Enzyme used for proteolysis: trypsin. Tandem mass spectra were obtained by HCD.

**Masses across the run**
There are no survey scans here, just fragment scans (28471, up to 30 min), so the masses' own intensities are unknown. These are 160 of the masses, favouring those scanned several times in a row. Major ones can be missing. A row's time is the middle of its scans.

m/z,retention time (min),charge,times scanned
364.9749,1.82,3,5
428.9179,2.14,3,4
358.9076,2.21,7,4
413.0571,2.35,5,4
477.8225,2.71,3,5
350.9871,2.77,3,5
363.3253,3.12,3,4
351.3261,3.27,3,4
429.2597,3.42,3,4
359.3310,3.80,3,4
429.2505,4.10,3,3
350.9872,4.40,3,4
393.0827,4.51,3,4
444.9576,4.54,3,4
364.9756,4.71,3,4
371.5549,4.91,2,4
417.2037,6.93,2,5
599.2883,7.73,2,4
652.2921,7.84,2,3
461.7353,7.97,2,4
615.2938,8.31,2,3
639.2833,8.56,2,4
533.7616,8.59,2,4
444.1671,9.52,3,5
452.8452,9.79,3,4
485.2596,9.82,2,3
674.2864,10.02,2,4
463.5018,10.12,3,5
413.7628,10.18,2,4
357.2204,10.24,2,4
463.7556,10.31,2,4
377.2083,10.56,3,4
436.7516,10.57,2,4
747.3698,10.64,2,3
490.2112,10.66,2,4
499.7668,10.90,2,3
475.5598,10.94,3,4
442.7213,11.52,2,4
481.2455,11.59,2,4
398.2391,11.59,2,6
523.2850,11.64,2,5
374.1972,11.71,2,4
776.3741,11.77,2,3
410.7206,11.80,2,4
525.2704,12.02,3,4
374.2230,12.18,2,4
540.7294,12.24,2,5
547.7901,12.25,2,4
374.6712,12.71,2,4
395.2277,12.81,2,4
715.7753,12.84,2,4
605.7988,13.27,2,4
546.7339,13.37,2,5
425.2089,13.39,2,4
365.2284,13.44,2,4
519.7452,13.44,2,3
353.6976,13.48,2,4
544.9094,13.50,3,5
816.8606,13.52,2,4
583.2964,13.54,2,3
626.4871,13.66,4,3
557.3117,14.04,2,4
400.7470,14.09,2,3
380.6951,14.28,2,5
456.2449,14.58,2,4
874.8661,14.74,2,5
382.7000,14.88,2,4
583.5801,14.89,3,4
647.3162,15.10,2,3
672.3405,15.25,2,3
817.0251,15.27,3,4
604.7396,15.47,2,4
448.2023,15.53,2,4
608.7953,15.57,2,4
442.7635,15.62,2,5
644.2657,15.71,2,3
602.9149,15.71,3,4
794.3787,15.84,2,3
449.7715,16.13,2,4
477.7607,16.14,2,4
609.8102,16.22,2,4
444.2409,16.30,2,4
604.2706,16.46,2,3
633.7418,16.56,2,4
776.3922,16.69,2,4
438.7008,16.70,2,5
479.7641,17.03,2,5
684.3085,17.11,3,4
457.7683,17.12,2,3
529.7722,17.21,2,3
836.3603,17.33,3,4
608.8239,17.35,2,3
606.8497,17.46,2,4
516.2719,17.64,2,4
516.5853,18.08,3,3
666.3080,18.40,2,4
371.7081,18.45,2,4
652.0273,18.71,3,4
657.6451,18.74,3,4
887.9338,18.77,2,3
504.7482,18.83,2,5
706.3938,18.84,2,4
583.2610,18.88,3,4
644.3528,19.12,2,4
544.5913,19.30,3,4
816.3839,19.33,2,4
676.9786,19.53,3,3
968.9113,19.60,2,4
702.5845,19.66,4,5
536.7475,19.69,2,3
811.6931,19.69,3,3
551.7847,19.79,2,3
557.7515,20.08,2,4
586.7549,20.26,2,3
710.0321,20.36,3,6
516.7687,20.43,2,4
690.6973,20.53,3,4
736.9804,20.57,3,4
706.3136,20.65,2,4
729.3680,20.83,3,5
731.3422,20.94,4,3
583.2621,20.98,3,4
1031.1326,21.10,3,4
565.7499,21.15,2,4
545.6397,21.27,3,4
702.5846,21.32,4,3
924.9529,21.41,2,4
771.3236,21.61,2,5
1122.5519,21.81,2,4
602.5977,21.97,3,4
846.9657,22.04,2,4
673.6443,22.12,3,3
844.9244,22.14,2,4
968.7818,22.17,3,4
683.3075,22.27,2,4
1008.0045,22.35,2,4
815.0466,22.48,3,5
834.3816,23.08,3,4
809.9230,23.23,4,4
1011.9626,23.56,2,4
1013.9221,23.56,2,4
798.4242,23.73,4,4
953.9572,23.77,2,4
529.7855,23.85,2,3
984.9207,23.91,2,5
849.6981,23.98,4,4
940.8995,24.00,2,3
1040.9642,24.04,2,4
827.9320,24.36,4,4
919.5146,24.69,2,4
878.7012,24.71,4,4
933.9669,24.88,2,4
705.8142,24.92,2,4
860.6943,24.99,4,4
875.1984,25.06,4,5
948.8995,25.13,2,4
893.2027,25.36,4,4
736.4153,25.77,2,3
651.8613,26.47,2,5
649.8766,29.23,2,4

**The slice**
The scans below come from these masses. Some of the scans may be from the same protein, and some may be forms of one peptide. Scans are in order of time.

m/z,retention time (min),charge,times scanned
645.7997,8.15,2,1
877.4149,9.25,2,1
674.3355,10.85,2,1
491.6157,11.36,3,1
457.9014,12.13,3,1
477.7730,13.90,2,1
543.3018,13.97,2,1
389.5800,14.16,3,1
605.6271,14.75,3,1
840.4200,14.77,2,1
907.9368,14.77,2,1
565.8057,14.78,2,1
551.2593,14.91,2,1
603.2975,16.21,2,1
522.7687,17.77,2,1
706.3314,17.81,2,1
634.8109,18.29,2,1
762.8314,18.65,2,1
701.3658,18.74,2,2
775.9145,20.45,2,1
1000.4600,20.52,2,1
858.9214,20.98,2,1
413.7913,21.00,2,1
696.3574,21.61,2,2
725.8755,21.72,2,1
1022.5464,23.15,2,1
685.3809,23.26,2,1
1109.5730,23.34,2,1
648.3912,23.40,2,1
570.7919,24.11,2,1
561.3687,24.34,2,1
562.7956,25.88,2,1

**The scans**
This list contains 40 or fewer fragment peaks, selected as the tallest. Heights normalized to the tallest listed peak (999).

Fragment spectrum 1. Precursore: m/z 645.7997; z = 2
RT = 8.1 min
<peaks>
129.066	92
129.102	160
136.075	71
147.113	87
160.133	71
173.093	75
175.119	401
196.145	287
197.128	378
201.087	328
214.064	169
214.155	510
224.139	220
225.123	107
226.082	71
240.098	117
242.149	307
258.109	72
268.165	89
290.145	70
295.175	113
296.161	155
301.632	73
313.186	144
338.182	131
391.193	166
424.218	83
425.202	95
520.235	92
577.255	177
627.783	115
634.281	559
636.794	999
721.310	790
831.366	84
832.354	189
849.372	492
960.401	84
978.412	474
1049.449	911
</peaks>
Assignments:
y1 +R	175.119
y2 +D	290.145
y3 +T	391.193
y4 +E	520.235
y5 +G	577.255
y6 +G	634.281
y7 +S	721.310
y8 +Q	849.372
y9 +E	978.412
y10 +A	1049.449
b2 +QL	242.149
b3 +A	313.186
y8-H2O	831.366
y9-H2O	960.401
b2-H2O	224.139
b2-NH3	225.123
b3-H2O	295.175
b3-NH3	296.161
b4-H2O	424.218
b4-NH3	425.202
a2	214.155
precursor-H2O++	636.794
AE-CO internal	173.093
AE internal	201.087
EQ-H2O internal	240.098
EQ internal	258.109
Proposed peptide: QLAEQSGGETDR
How sure: almost certain

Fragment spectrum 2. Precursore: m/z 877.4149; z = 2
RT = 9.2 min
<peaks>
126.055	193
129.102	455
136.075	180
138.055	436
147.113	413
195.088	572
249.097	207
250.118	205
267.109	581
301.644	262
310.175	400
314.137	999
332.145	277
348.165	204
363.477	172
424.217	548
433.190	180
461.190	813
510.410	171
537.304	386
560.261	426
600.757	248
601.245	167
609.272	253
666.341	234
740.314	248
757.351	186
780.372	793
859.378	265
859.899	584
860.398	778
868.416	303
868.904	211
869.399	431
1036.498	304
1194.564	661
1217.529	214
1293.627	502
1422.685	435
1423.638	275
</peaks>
Assignments:
y1 +K	147.113
y2 +Y	310.175
y3 +N	424.217
y4 +I	537.304
y5 +E	666.341
y9	1036.498
y11 +GT	1194.564
y12 +V	1293.627
y13 +E	1422.685
y14++ +H	780.372
b2 +GH	195.088
b3 +H	332.145
b4 +E	461.190
b5 +V	560.261
b12	1217.529
b12++	609.272
y1-H2O	129.102
b3-H2O	314.137
b8-H2O	757.351
b12-NH3++	600.757
a4	433.190
precursor-H2O++	868.416
precursor-NH3++	868.904
HE-H2O internal	249.097
HE internal	267.109
imm. Y	136.075
precursor-NH3++ isotope	869.399
Proposed peptide: GHHEVGTGGQQEINYK
How sure: almost certain

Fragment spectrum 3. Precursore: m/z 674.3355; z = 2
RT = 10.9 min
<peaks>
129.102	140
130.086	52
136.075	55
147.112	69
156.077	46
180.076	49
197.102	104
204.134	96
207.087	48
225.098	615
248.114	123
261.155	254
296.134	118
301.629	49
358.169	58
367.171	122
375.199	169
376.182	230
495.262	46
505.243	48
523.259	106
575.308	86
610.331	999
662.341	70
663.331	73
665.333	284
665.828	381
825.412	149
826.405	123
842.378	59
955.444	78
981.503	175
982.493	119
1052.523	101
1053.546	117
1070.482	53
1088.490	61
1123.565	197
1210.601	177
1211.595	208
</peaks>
Assignments:
y1 +K	147.112
y2 +G	204.134
y3 +G	261.155
y4 +N	375.199
y6 +SI	575.308
y7 +S	662.341
y8 +Y	825.412
y10 +GV	981.503
y11 +A	1052.523
y12 +A	1123.565
y13 +S	1210.601
b2 +HS	225.098
b3 +A	296.134
b4 +A	367.171
b6 +GV	523.259
y1-H2O	129.102
y1-NH3	130.086
y4-NH3	358.169
b2-H2O	207.087
b6-H2O	505.243
b9-H2O	842.378
b11-NH3	1070.482
a2	197.102
a6	495.262
precursor-H2O++	665.333
precursor-NH3++	665.828
imm. Y	136.075
y13 isotope	1211.595
Proposed peptide: HSAAGVYSSINGGK
How sure: almost certain

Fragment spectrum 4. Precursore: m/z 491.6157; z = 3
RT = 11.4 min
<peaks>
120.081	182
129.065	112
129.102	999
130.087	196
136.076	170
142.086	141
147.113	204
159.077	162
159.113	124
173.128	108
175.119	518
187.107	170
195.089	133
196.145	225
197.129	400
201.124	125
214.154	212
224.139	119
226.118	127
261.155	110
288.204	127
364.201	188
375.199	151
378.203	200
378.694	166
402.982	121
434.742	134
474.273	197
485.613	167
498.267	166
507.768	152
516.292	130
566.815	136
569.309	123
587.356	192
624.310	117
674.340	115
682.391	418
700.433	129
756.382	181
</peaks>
Assignments:
y1 +K	147.113
y2 +N	261.155
y3 +N	375.199
y4 +V	474.273
y5 +L	587.356
y6 +L	700.433
y9++ +HGH	516.292
y10++ +T	566.815
y1-H2O	129.102
y1-NH3	130.087
b2-H2O	224.139
b7-NH3	756.382
b7-H2O++	378.203
b7-NH3++	378.694
b8-H2O++	434.742
a2	214.154
precursor-H2O+++	485.613
Proposed peptide: QLVTHGHLLVNNK
How sure: almost certain

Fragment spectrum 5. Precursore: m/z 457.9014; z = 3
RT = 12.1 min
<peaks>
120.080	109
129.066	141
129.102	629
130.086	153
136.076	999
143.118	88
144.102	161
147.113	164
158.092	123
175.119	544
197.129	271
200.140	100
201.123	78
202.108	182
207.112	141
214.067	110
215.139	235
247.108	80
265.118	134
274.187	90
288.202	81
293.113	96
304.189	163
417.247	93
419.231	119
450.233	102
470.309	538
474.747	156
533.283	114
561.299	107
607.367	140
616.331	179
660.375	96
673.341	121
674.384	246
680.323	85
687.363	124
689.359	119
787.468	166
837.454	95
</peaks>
Assignments:
y1 +R	175.119
y2 +V	274.187
y4 +PV	470.309
y5 +H	607.367
y5++	304.189
y7 +TE	837.454
y7++	419.231
y1-NH3	158.092
y8-H2O++	474.747
a2	215.139
PV internal	197.129
YE-CO internal	265.118
YE internal	293.113
imm. Y	136.076
Proposed peptide: EIYETEHPVVR
How sure: almost certain

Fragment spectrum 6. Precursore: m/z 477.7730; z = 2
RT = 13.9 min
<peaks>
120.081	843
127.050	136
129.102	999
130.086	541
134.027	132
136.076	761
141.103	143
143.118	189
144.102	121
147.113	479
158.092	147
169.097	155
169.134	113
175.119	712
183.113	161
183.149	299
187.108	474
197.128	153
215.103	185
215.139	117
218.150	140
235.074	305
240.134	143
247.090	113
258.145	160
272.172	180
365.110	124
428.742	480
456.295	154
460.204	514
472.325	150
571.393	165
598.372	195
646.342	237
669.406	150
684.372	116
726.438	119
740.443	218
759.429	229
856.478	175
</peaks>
Assignments:
y1 +R	175.119
y4 +PAL	456.295
y6 +AA	598.372
y7 +A	669.406
y8 +A	740.443
b2 +DV	215.103
y1-NH3	158.092
a2	187.108
a3	258.145
AAP internal	240.134
Proposed peptide: DVAAAAPALR
How sure: almost certain

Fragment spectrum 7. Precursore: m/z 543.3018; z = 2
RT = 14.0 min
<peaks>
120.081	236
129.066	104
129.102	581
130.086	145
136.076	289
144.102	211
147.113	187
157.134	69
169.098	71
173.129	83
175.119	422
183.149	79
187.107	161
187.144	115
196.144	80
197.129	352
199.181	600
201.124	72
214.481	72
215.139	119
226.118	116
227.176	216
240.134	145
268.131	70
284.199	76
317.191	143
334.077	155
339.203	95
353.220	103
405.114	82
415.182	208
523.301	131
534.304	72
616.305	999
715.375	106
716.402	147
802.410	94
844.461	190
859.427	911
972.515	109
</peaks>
Assignments:
y1 +R	175.119
y3 +AA	317.191
y6 +PSD	616.305
y7 +V	715.375
y8 +S	802.410
y9 +G	859.427
y10 +L	972.515
b2 +LL	227.176
b3 +G	284.199
b4-H2O	353.220
a2	199.181
SV-H2O internal	169.098
SV internal	187.107
VP internal	197.129
Proposed peptide: LLGSVPSDAAR
How sure: almost certain

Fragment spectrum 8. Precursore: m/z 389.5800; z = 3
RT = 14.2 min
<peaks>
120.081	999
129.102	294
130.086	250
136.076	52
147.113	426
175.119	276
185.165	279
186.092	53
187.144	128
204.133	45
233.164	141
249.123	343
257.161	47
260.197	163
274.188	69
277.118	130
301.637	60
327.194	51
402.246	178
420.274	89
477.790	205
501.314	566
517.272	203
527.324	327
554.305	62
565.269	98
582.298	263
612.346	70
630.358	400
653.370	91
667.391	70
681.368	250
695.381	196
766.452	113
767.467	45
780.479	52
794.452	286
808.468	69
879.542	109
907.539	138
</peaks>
Assignments:
y1 +K	147.113
y2 +I	260.197
y3++ +L	187.144
y7++	420.274
y8++ +D	477.790
y9++ +V	527.324
b6	695.381
b7 +V	794.452
b8 +L	907.539
y1-H2O	129.102
y1-NH3	130.086
a2	185.165
a6	667.391
a7	766.452
a8	879.542
Proposed peptide: IVDRPNVLIK
How sure: almost certain

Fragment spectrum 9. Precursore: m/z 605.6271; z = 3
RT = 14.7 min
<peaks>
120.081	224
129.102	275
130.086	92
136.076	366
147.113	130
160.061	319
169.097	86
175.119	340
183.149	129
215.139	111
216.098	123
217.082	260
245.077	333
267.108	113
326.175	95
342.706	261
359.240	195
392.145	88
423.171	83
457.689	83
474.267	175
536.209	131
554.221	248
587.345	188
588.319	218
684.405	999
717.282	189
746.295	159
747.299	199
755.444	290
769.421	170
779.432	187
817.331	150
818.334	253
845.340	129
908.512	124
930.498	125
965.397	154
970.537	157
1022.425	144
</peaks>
Assignments:
y1 +R	175.119
y3 +LA	359.240
y4 +D	474.267
y5 +I	587.345
y6 +P	684.405
y6++	342.706
y7 +A	755.444
y9 +SQ	970.537
b2 +EH	267.108
b5 +SAE	554.221
b6 +Y	717.282
b7 +Q	845.340
b7++	423.171
b5-H2O	536.209
b8-H2O++	457.689
AP internal	169.097
QS internal	216.098
imm. Y	136.076
Proposed peptide: EHSAEYQSQAPIDLAR
How sure: almost certain

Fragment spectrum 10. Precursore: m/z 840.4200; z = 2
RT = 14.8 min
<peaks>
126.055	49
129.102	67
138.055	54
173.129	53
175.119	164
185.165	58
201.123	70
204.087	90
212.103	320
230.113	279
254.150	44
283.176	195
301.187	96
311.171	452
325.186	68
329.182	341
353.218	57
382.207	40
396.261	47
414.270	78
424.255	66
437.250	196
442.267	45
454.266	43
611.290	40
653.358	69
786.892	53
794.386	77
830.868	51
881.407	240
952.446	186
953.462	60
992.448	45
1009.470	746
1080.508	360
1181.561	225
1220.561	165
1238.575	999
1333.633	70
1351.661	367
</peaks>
Assignments:
y1 +R	175.119
y3 +YV	437.250
y6 +NQD	794.386
y7 +S	881.407
y8 +A	952.446
y9 +G	1009.470
y10 +A	1080.508
y11 +T	1181.561
y12 +G	1238.575
y13 +I	1351.661
b3 +GAT	230.113
b4 +V	329.182
b5 +I	442.267
y9-NH3	992.448
y12-H2O	1220.561
b3-H2O	212.103
b4-H2O	311.171
b5-H2O	424.255
b8-H2O	653.358
a4	301.187
a5	414.270
TV-CO internal	173.129
TV internal	201.123
Proposed peptide: GATVIGTAGASNQDYVR
How sure: almost certain

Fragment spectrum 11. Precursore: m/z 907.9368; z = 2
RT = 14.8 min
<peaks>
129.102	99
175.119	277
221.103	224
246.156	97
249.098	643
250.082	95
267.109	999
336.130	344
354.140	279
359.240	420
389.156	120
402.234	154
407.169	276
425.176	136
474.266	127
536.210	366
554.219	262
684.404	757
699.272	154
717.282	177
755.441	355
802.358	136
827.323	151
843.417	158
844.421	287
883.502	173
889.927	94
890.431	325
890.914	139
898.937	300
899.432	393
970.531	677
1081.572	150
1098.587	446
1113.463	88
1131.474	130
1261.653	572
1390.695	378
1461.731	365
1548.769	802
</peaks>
The same neutral mass as scan 9, in a different charge state and at about the same time. The peaks in common include scan 9's b5, b6, y1, y3, y4, y6, y7 and y9.
Assignments:
y1 +R	175.119
y2 +A	246.156
y3 +L	359.240
y4 +D	474.266
y6 +PI	684.404
y7 +A	755.441
y8 +Q	883.502
y9 +S	970.531
y10 +Q	1098.587
y11 +Y	1261.653
y12 +E	1390.695
y13 +A	1461.731
y14 +S	1548.769
y15++ +H	843.417
b2 +EH	267.109
b3 +S	354.140
b4 +A	425.176
b5 +E	554.219
b6 +Y	717.282
b10	1131.474
y10-NH3	1081.572
b2-H2O	249.098
b3-H2O	336.130
b4-H2O	407.169
b5-H2O	536.210
b6-H2O	699.272
b10-H2O	1113.463
precursor-H2O++	898.937
precursor-NH3++	899.432
Proposed peptide: EHSAEYQSQAPIDLAR
How sure: almost certain

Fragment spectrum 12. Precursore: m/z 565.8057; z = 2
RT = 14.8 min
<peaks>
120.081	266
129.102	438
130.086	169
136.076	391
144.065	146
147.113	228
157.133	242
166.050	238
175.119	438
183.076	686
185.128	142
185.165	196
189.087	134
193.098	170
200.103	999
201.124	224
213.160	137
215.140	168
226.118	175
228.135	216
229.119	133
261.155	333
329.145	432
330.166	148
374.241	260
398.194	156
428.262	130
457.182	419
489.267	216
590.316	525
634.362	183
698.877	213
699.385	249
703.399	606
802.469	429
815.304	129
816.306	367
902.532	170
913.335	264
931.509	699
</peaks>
Assignments:
y1 +K	147.113
y2 +N	261.155
y3 +L	374.241
y4 +D	489.267
y5 +T	590.316
y6 +L	703.399
y7 +V	802.469
y8 +E	931.509
b2 +AQ	200.103
b3 +E	329.145
y1-H2O	129.102
y1-NH3	130.086
b2-NH3	183.076
VL-CO internal	185.165
EV-CO internal	201.124
VL internal	213.160
LT internal	215.140
LN internal	228.135
EV internal	229.119
LTD internal	330.166
Proposed peptide: AQEVLTDLNK
How sure: almost certain

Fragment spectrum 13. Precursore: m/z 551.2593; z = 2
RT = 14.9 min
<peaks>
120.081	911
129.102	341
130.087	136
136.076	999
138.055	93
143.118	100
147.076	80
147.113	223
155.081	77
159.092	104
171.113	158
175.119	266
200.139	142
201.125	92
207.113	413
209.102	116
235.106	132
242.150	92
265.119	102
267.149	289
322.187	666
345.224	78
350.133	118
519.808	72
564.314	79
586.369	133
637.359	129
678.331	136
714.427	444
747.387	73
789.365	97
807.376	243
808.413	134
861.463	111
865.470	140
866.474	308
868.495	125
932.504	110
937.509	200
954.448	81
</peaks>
Assignments:
y1 +K	147.113
y6	678.331
y7 +E	807.376
y8 +F	954.448
y1-H2O	129.102
y1-NH3	130.087
y7-H2O	789.365
a2	267.149
imm. F	120.081
Proposed peptide: FFETEDSVK
How sure: almost certain

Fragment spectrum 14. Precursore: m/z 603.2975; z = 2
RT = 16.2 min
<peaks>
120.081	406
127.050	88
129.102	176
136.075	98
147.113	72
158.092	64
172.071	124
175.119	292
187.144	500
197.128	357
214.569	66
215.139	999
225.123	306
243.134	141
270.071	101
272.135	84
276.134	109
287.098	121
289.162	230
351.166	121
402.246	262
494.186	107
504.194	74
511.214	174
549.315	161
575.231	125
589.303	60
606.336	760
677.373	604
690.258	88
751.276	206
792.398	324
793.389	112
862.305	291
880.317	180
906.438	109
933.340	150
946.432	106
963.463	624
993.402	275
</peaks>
Assignments:
y1 +R	175.119
y2 +N	289.162
y3 +I	402.246
y4 +F	549.315
y5 +G	606.336
y6 +A	677.373
y7 +D	792.398
y8 +N	906.438
y9 +G	963.463
b2 +EL	243.134
y1-NH3	158.092
y2-NH3	272.135
y5-NH3	589.303
y9-NH3	946.432
b2-H2O	225.123
b5-H2O	511.214
a2	215.139
GN internal	172.071
AGF internal	276.134
GND internal	287.098
imm. F	120.081
Proposed peptide: ELGNDAGFINR
How sure: almost certain

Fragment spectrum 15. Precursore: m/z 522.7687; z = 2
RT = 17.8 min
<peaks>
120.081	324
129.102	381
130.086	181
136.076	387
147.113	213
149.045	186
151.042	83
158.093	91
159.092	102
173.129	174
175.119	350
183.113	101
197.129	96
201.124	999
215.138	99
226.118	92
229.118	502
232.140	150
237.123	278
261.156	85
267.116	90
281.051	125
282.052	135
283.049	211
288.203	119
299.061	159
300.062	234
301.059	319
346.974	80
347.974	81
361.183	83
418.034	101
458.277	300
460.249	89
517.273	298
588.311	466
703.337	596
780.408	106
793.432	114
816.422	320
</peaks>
Assignments:
y1 +R	175.119
y2 +G	232.140
y3 +E	361.183
y4 +V	460.249
y5 +G	517.273
y6 +A	588.311
y7 +D	703.337
y8 +L	816.422
b2 +DL	229.118
y1-NH3	158.093
a2	201.124
Proposed peptide: DLLDAGVEGR
How sure: almost certain

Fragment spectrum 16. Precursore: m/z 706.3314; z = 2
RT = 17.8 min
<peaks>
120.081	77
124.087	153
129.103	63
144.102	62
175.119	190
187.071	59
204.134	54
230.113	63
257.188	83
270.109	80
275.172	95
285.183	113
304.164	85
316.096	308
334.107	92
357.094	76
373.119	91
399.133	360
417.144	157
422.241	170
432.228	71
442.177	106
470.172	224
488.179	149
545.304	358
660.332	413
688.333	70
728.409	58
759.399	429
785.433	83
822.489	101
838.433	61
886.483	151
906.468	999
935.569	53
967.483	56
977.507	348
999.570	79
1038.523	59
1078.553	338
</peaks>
Assignments:
y1 +R	175.119
y2 +E	304.164
y4 +LQ	545.304
y5 +D	660.332
y6 +V	759.399
y7 +F	906.468
y8 +A	977.507
y9 +T	1078.553
b2 +EG	187.071
b3 +M(ox)	334.107
b3-CH4SO	270.109
b3-H2O	316.096
b4-H2O	417.144
b5-H2O	488.179
b7-CH4SO	688.333
imm. F	120.081
Proposed peptide: EGM(ox)TAFVDLQER
How sure: almost certain
Probable co-eluting peptide: LATQLTGPVM(ox)PIR (2+), giving y6 728.409, y7 785.433, y8 886.483, y9 999.570

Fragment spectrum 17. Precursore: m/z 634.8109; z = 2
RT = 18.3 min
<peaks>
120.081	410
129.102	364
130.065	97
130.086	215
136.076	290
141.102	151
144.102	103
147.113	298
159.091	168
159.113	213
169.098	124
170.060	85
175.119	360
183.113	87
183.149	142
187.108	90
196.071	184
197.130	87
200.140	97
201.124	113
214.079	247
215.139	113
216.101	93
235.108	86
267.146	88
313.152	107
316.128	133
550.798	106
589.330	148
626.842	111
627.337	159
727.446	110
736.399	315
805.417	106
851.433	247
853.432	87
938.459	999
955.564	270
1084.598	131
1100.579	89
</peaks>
Assignments:
y1 +R	175.119
y5	589.330
y6 +F	736.399
y7 +D	851.433
y8 +S	938.459
b3-H2O	214.079
b4-H2O	313.152
imm. F	120.081
Proposed peptide: GSSVSDFAEITR
How sure: highly likely

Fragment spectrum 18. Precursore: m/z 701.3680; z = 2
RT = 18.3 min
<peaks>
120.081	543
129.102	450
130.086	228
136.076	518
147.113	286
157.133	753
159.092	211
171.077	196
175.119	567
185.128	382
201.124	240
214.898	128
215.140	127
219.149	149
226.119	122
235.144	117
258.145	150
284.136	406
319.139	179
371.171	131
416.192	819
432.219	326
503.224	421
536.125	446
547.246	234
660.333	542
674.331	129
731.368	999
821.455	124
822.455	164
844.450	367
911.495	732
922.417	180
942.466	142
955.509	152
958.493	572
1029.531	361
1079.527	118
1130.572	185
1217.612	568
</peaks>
Assignments:
y1 +R	175.119
y4 +AAD	432.219
y5 +D	547.246
y6 +L	660.333
y7 +A	731.368
y8 +L	844.450
y9 +N	958.493
y10 +A	1029.531
y11 +T	1130.572
y12 +S	1217.612
b2 +AI	185.128
a2	157.133
IS internal	201.124
Proposed peptide: AISTANLALDAADR
How sure: almost certain

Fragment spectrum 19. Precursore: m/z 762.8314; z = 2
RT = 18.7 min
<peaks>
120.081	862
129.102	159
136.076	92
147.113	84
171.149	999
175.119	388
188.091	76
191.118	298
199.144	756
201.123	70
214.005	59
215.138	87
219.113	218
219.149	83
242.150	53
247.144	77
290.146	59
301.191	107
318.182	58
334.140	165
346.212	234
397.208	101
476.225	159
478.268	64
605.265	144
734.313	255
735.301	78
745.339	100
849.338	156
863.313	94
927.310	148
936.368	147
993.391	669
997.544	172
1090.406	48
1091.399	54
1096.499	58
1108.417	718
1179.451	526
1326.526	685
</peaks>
Assignments:
y1 +R	175.119
y2 +D	290.146
y3 +W	476.225
y4 +E	605.265
y5 +E	734.313
y6 +D	849.338
y7 +S	936.368
y8 +G	993.391
y9 +D	1108.417
y10 +A	1179.451
y11 +F	1326.526
b2 +VV	199.144
b3 +F	346.212
y9-H2O	1090.406
y9-NH3	1091.399
a2	171.149
FA-CO internal	191.118
FA internal	219.113
VF-CO internal	219.149
VF internal	247.144
VFA internal	318.182
FAD internal	334.140
imm. F	120.081
Proposed peptide: VVFADGSDEEWDR
How sure: almost certain

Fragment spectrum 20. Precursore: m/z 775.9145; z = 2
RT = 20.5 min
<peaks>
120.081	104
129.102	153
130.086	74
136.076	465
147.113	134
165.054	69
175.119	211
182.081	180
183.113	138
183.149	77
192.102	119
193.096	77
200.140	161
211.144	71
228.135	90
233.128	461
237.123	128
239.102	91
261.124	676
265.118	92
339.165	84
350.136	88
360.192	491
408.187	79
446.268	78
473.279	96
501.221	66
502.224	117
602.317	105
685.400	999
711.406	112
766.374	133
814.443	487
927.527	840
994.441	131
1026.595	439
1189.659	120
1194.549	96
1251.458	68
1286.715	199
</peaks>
Assignments:
y1 +R	175.119
y7	685.400
y8 +E	814.443
y9 +I	927.527
y10 +V	1026.595
y11 +Y	1189.659
y12 +P	1286.715
b2 +YT	265.118
a2	237.123
PY-CO internal	233.128
PY internal	261.124
PYV internal	360.192
PYVI internal	473.279
PYVIE internal	602.317
imm. Y	136.076
Proposed peptide: YTPYVIEPAAGLTR
How sure: almost certain

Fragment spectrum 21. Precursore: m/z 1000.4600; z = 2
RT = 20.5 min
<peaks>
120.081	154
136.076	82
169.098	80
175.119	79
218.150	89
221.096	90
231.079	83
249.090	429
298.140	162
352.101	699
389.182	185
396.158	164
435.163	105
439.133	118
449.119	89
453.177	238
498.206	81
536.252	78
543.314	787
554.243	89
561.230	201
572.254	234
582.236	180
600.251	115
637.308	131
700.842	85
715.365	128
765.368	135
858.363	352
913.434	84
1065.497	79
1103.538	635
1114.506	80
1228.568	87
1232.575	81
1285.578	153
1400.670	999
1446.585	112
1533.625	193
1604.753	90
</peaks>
Assignments:
y2 +AK	218.150
y5 +PEV	543.314
y7 +GD	715.365
y10 +PYQ	1103.538
y11 +E	1232.575
y13 +PA	1400.670
y13++	700.842
y15 +GF	1604.753
b2 +M(ox)T	249.090
b3 +F	396.158
b4 +G	453.177
b5 +F	600.251
b11	1285.578
y14-H2O++	765.368
b2-H2O	231.079
b4-CH4SO	389.182
b4-H2O	435.163
b5-CH4SO	536.252
b5-H2O	582.236
a2	221.096
a5	572.254
PA internal	169.098
PAE internal	298.140
PYQGD internal	561.230
imm. F	120.081
imm. Y	136.076
Proposed peptide: M(ox)TFGFPAEPYQGDPEVAK
How sure: almost certain

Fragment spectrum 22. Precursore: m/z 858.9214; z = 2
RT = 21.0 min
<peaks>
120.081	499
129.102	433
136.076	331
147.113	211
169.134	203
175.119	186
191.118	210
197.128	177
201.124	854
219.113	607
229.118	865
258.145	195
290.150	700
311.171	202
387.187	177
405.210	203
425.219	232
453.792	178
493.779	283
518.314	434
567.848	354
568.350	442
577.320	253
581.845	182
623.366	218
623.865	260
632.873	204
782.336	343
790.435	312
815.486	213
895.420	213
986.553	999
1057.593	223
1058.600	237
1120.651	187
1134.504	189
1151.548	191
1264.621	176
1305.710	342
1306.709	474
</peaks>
Assignments:
y1 +K	147.113
y4 +SNG	405.210
y7 +TM(ox)E	782.336
y8 +L	895.420
y11 +LQQ	1264.621
b2 +FA	219.113
b3 +A	290.150
y1-H2O	129.102
y10-NH3	1134.504
a2	191.118
imm. F	120.081
imm. Y	136.076
Proposed peptide: FAAYLQQLTM(ox)ESNGK
How sure: almost certain

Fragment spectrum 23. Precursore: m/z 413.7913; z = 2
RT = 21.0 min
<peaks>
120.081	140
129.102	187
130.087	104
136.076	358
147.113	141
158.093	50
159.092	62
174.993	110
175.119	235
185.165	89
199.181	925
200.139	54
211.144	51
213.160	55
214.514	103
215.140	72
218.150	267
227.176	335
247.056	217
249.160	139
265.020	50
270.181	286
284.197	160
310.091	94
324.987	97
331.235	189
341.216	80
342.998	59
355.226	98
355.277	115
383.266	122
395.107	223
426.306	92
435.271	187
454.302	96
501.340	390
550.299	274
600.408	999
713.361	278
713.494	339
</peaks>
Assignments:
y1 +K	147.113
y2 +A	218.150
y3 +L	331.235
y5 +GL	501.340
y6 +V	600.408
y7 +L	713.494
b2 +IL	227.176
b4 +VG	383.266
y1-H2O	129.102
y1-NH3	130.087
y2-H2O	200.139
y4-H2O	426.306
a2	199.181
LV-CO internal	185.165
LV internal	213.160
LVG internal	270.181
GLL internal	284.197
Proposed peptide: ILVGLLAK
How sure: almost certain

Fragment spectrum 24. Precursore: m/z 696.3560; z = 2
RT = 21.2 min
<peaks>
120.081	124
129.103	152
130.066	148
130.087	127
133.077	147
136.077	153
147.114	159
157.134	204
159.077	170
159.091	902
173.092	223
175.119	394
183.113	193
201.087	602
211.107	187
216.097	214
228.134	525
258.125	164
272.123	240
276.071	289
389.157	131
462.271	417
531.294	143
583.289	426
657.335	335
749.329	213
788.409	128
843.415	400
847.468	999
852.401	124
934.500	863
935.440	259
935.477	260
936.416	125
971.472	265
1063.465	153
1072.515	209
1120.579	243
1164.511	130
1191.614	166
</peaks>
Assignments:
y1 +R	175.119
y7	847.468
y8 +S	934.500
y9 +W	1120.579
y10 +A	1191.614
b2 +AE	201.087
b3 +A	272.123
a2	173.092
AW internal	258.125
imm. Y	136.077
imm. W	159.091
Proposed peptide: AEAWSPYVVVDR
How sure: highly likely

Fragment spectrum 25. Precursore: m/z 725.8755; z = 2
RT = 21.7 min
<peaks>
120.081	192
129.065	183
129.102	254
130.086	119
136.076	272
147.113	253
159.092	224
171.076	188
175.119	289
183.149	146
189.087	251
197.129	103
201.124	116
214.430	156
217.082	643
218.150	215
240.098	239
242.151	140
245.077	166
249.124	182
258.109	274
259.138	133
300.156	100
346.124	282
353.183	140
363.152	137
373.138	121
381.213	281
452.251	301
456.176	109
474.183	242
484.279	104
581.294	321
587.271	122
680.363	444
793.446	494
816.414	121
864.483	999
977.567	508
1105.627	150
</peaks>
Assignments:
y1 +K	147.113
y2 +A	218.150
y3 +Y	381.213
y4 +A	452.251
y5 +E	581.294
y6 +V	680.363
y7 +L	793.446
y8 +A	864.483
y9 +L	977.567
y10 +Q	1105.627
b2 +TD	217.082
b3 +E	346.124
b4 +Q	474.183
b5 +L	587.271
y1-H2O	129.102
y1-NH3	130.086
y2-NH3	201.124
b4-H2O	456.176
a2	189.087
EQ-H2O internal	240.098
QL internal	242.151
DE internal	245.077
EQ internal	258.109
VEA internal	300.156
DEQ internal	373.138
imm. Y	136.076
Proposed peptide: TDEQLALVEAYAK
How sure: almost certain

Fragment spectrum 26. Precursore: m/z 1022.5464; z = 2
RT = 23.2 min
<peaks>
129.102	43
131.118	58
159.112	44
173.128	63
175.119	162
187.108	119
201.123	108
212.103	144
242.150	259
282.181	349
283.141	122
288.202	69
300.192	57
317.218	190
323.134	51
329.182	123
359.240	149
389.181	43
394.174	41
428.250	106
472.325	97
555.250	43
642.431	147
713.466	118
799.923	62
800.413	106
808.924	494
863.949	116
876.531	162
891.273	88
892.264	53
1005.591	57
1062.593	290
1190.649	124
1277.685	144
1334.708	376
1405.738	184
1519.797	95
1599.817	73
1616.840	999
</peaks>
Assignments:
y1 +R	175.119
y2 +I	288.202
y3 +A	359.240
y4 +L	472.325
y6 +GL	642.431
y7 +A	713.466
y8 +Y	876.531
y10 +GE	1062.593
y11 +Q	1190.649
y12 +S	1277.685
y13 +G	1334.708
y14 +A	1405.738
y15 +N	1519.797
y16 +P	1616.840
y16++	808.924
b2 +VS	187.108
b3 +L	300.192
b4 +Q	428.250
y16-NH3	1599.817
y16-H2O++	799.923
y16-NH3++	800.413
y17-H2O++	863.949
b3-H2O	282.181
a2	159.112
SL-CO internal	173.128
SL internal	201.123
PN internal	212.103
LQ internal	242.150
PNA internal	283.141
SLQ internal	329.182
PNAGSQ internal	555.250
Proposed peptide: VSLQPNAGSQGEYAGLLAIR
How sure: almost certain

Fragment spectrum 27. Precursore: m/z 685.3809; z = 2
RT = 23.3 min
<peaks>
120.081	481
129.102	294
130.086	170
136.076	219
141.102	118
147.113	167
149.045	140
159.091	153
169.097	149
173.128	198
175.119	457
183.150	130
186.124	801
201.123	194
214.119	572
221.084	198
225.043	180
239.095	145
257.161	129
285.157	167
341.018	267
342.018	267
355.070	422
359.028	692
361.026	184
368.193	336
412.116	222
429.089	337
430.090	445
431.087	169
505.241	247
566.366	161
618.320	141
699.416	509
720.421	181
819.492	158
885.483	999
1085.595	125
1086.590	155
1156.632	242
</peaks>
Assignments:
y1 +K	147.113
y4 +GWD	505.241
y5 +I	618.320
y8 +PGL	885.483
y10 +TV	1085.595
y11 +A	1156.632
b2 +NV	214.119
b3 +A	285.157
y1-H2O	129.102
y1-NH3	130.086
b4-H2O	368.193
a2	186.124
a3	257.161
imm. W	159.091
y10 isotope	1086.590
Proposed peptide: NVATVPGLIGWDK
How sure: almost certain

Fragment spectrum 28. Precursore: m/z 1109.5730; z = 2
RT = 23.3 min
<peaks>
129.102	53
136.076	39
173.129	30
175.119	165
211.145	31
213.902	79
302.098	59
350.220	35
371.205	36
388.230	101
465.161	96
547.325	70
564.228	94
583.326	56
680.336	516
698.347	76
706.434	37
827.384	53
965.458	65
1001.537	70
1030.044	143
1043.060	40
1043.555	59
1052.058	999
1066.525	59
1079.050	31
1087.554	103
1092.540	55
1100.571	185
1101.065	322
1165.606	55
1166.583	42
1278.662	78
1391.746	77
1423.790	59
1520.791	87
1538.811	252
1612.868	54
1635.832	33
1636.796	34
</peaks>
Assignments:
y1 +R	175.119
y3 +NV	388.230
y5 +YE	680.336
y8 +GLD	965.458
y9 +T	1066.525
y10 +V	1165.606
y11 +I	1278.662
y12 +I	1391.746
y13 +E	1520.791
y14 +D	1635.832
y17++ +PLR	1001.537
y18++ +T	1052.058
b5	583.326
b6 +D	698.347
b7 +E	827.384
b13	1423.790
b14 +D	1538.811
y3-NH3	371.205
y18-H2O++	1043.060
y18-NH3++	1043.555
precursor-H2O++	1100.571
precursor-NH3++	1101.065
PL internal	211.145
imm. Y	136.076
Proposed peptide: DTPLRDEIIVTGLDYENVR
How sure: almost certain

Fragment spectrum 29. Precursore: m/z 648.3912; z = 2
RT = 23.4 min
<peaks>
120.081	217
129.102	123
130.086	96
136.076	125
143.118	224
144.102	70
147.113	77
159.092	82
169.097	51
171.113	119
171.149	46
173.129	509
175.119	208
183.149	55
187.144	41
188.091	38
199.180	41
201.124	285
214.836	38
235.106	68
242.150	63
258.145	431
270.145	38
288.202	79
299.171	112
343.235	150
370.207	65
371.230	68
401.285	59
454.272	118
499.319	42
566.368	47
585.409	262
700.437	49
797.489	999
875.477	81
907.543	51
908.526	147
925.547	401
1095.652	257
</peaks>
Assignments:
y1 +R	175.119
y2 +L	288.202
y3 +I	401.285
y5 +AL	585.409
y6 +D	700.437
y7 +P	797.489
y8 +Q	925.547
y10 +GI	1095.652
b2 +SI	201.124
b3 +G	258.145
b4 +I	371.230
y8-H2O	907.543
y8-NH3	908.526
y8-H2O++	454.272
a2	173.129
a4	343.235
IG-CO internal	143.118
IG internal	171.113
IQ internal	242.150
GIQ internal	299.171
Proposed peptide: SIGIQPDALILR
How sure: almost certain

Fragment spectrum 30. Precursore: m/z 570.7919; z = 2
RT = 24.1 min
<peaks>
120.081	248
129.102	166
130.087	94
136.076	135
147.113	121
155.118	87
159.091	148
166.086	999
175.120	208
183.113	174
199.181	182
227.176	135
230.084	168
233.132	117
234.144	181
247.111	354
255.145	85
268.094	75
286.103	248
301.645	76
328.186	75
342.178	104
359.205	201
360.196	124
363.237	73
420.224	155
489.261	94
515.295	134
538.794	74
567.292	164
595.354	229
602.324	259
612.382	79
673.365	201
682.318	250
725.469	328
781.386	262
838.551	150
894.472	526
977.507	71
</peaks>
Assignments:
y1 +K	147.113
y2 +S	234.144
y3 +W	420.224
y4 +F	567.292
y5 +D	682.318
y6 +V	781.386
y7 +L	894.472
b2 +VM(ox)	247.111
b3 +L	360.196
y1-H2O	129.102
y1-NH3	130.087
y8-CH4SO	977.507
b2-CH4SO	183.113
precursor-CH4SO++	538.794
LVD internal	328.186
imm. F	120.081
imm. W	159.091
Proposed peptide: VM(ox)LVDFWSK
How sure: almost certain

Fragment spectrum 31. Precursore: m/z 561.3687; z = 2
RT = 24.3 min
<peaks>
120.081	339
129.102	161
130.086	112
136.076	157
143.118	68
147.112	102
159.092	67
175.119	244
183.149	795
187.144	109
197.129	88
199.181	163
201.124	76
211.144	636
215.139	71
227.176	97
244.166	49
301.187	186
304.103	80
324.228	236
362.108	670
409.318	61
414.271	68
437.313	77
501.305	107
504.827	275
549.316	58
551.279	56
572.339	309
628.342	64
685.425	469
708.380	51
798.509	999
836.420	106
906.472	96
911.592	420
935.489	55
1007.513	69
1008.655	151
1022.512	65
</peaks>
Assignments:
y1 +K	147.112
y2 +P	244.166
y3 +G	301.187
y4 +L	414.271
y5 +S	501.305
y6 +A	572.339
y7 +I	685.425
y8 +L	798.509
y9 +I	911.592
y10 +P	1008.655
y10++	504.827
b2 +IP	211.144
b3 +I	324.228
b4 +L	437.313
y1-H2O	129.102
y1-NH3	130.086
a2	183.149
a4	409.318
IL-CO internal	199.181
SL internal	201.124
IL internal	227.176
Proposed peptide: IPILIASLGPK
How sure: almost certain

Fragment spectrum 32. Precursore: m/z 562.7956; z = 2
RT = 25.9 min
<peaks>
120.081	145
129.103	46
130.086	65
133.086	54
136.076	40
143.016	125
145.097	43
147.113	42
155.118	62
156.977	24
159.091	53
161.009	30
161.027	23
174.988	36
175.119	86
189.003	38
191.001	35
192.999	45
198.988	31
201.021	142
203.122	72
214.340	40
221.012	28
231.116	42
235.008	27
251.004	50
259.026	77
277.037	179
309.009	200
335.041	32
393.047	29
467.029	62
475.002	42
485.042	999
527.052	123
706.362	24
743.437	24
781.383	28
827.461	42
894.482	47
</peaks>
Compared with scan 30, the neutral mass is about 15.99 Da lighter. Recurring here: scan 30's y1, y6 and y7. Moved by the same mass: that scan's b2 to 231.116.
Assignments:
y1 +K	147.113
y6	781.383
y7 +L	894.482
b2 +VM	231.116
y1-H2O	129.103
y1-NH3	130.086
a2	203.122
imm. F	120.081
imm. W	159.091
Proposed peptide: VMLVDFWSK
How sure: highly likely

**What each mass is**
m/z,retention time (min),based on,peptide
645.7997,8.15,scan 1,QLAEQSGGETDR
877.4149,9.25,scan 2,GHHEVGTGGQQEINYK
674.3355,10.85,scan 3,HSAAGVYSSINGGK
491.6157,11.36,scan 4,QLVTHGHLLVNNK
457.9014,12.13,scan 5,EIYETEHPVVR
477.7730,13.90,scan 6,DVAAAAPALR
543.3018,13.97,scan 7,LLGSVPSDAAR
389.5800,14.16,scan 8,IVDRPNVLIK
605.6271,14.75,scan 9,EHSAEYQSQAPIDLAR
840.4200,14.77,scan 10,GATVIGTAGASNQDYVR
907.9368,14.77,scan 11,EHSAEYQSQAPIDLAR
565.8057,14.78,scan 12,AQEVLTDLNK
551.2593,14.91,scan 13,FFETEDSVK
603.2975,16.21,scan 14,ELGNDAGFINR
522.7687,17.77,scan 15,DLLDAGVEGR
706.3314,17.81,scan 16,EGM(ox)TAFVDLQER
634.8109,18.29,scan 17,GSSVSDFAEITR
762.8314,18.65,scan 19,VVFADGSDEEWDR
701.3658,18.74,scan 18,AISTANLALDAADR
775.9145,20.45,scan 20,YTPYVIEPAAGLTR
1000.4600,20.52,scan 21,M(ox)TFGFPAEPYQGDPEVAK
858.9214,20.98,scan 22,FAAYLQQLTM(ox)ESNGK
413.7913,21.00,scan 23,ILVGLLAK
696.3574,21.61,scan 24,AEAWSPYVVVDR
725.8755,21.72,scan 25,TDEQLALVEAYAK
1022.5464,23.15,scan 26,VSLQPNAGSQGEYAGLLAIR
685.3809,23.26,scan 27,NVATVPGLIGWDK
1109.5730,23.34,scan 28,DTPLRDEIIVTGLDYENVR
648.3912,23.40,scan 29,SIGIQPDALILR
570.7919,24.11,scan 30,VM(ox)LVDFWSK
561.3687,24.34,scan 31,IPILIASLGPK
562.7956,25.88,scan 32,VMLVDFWSK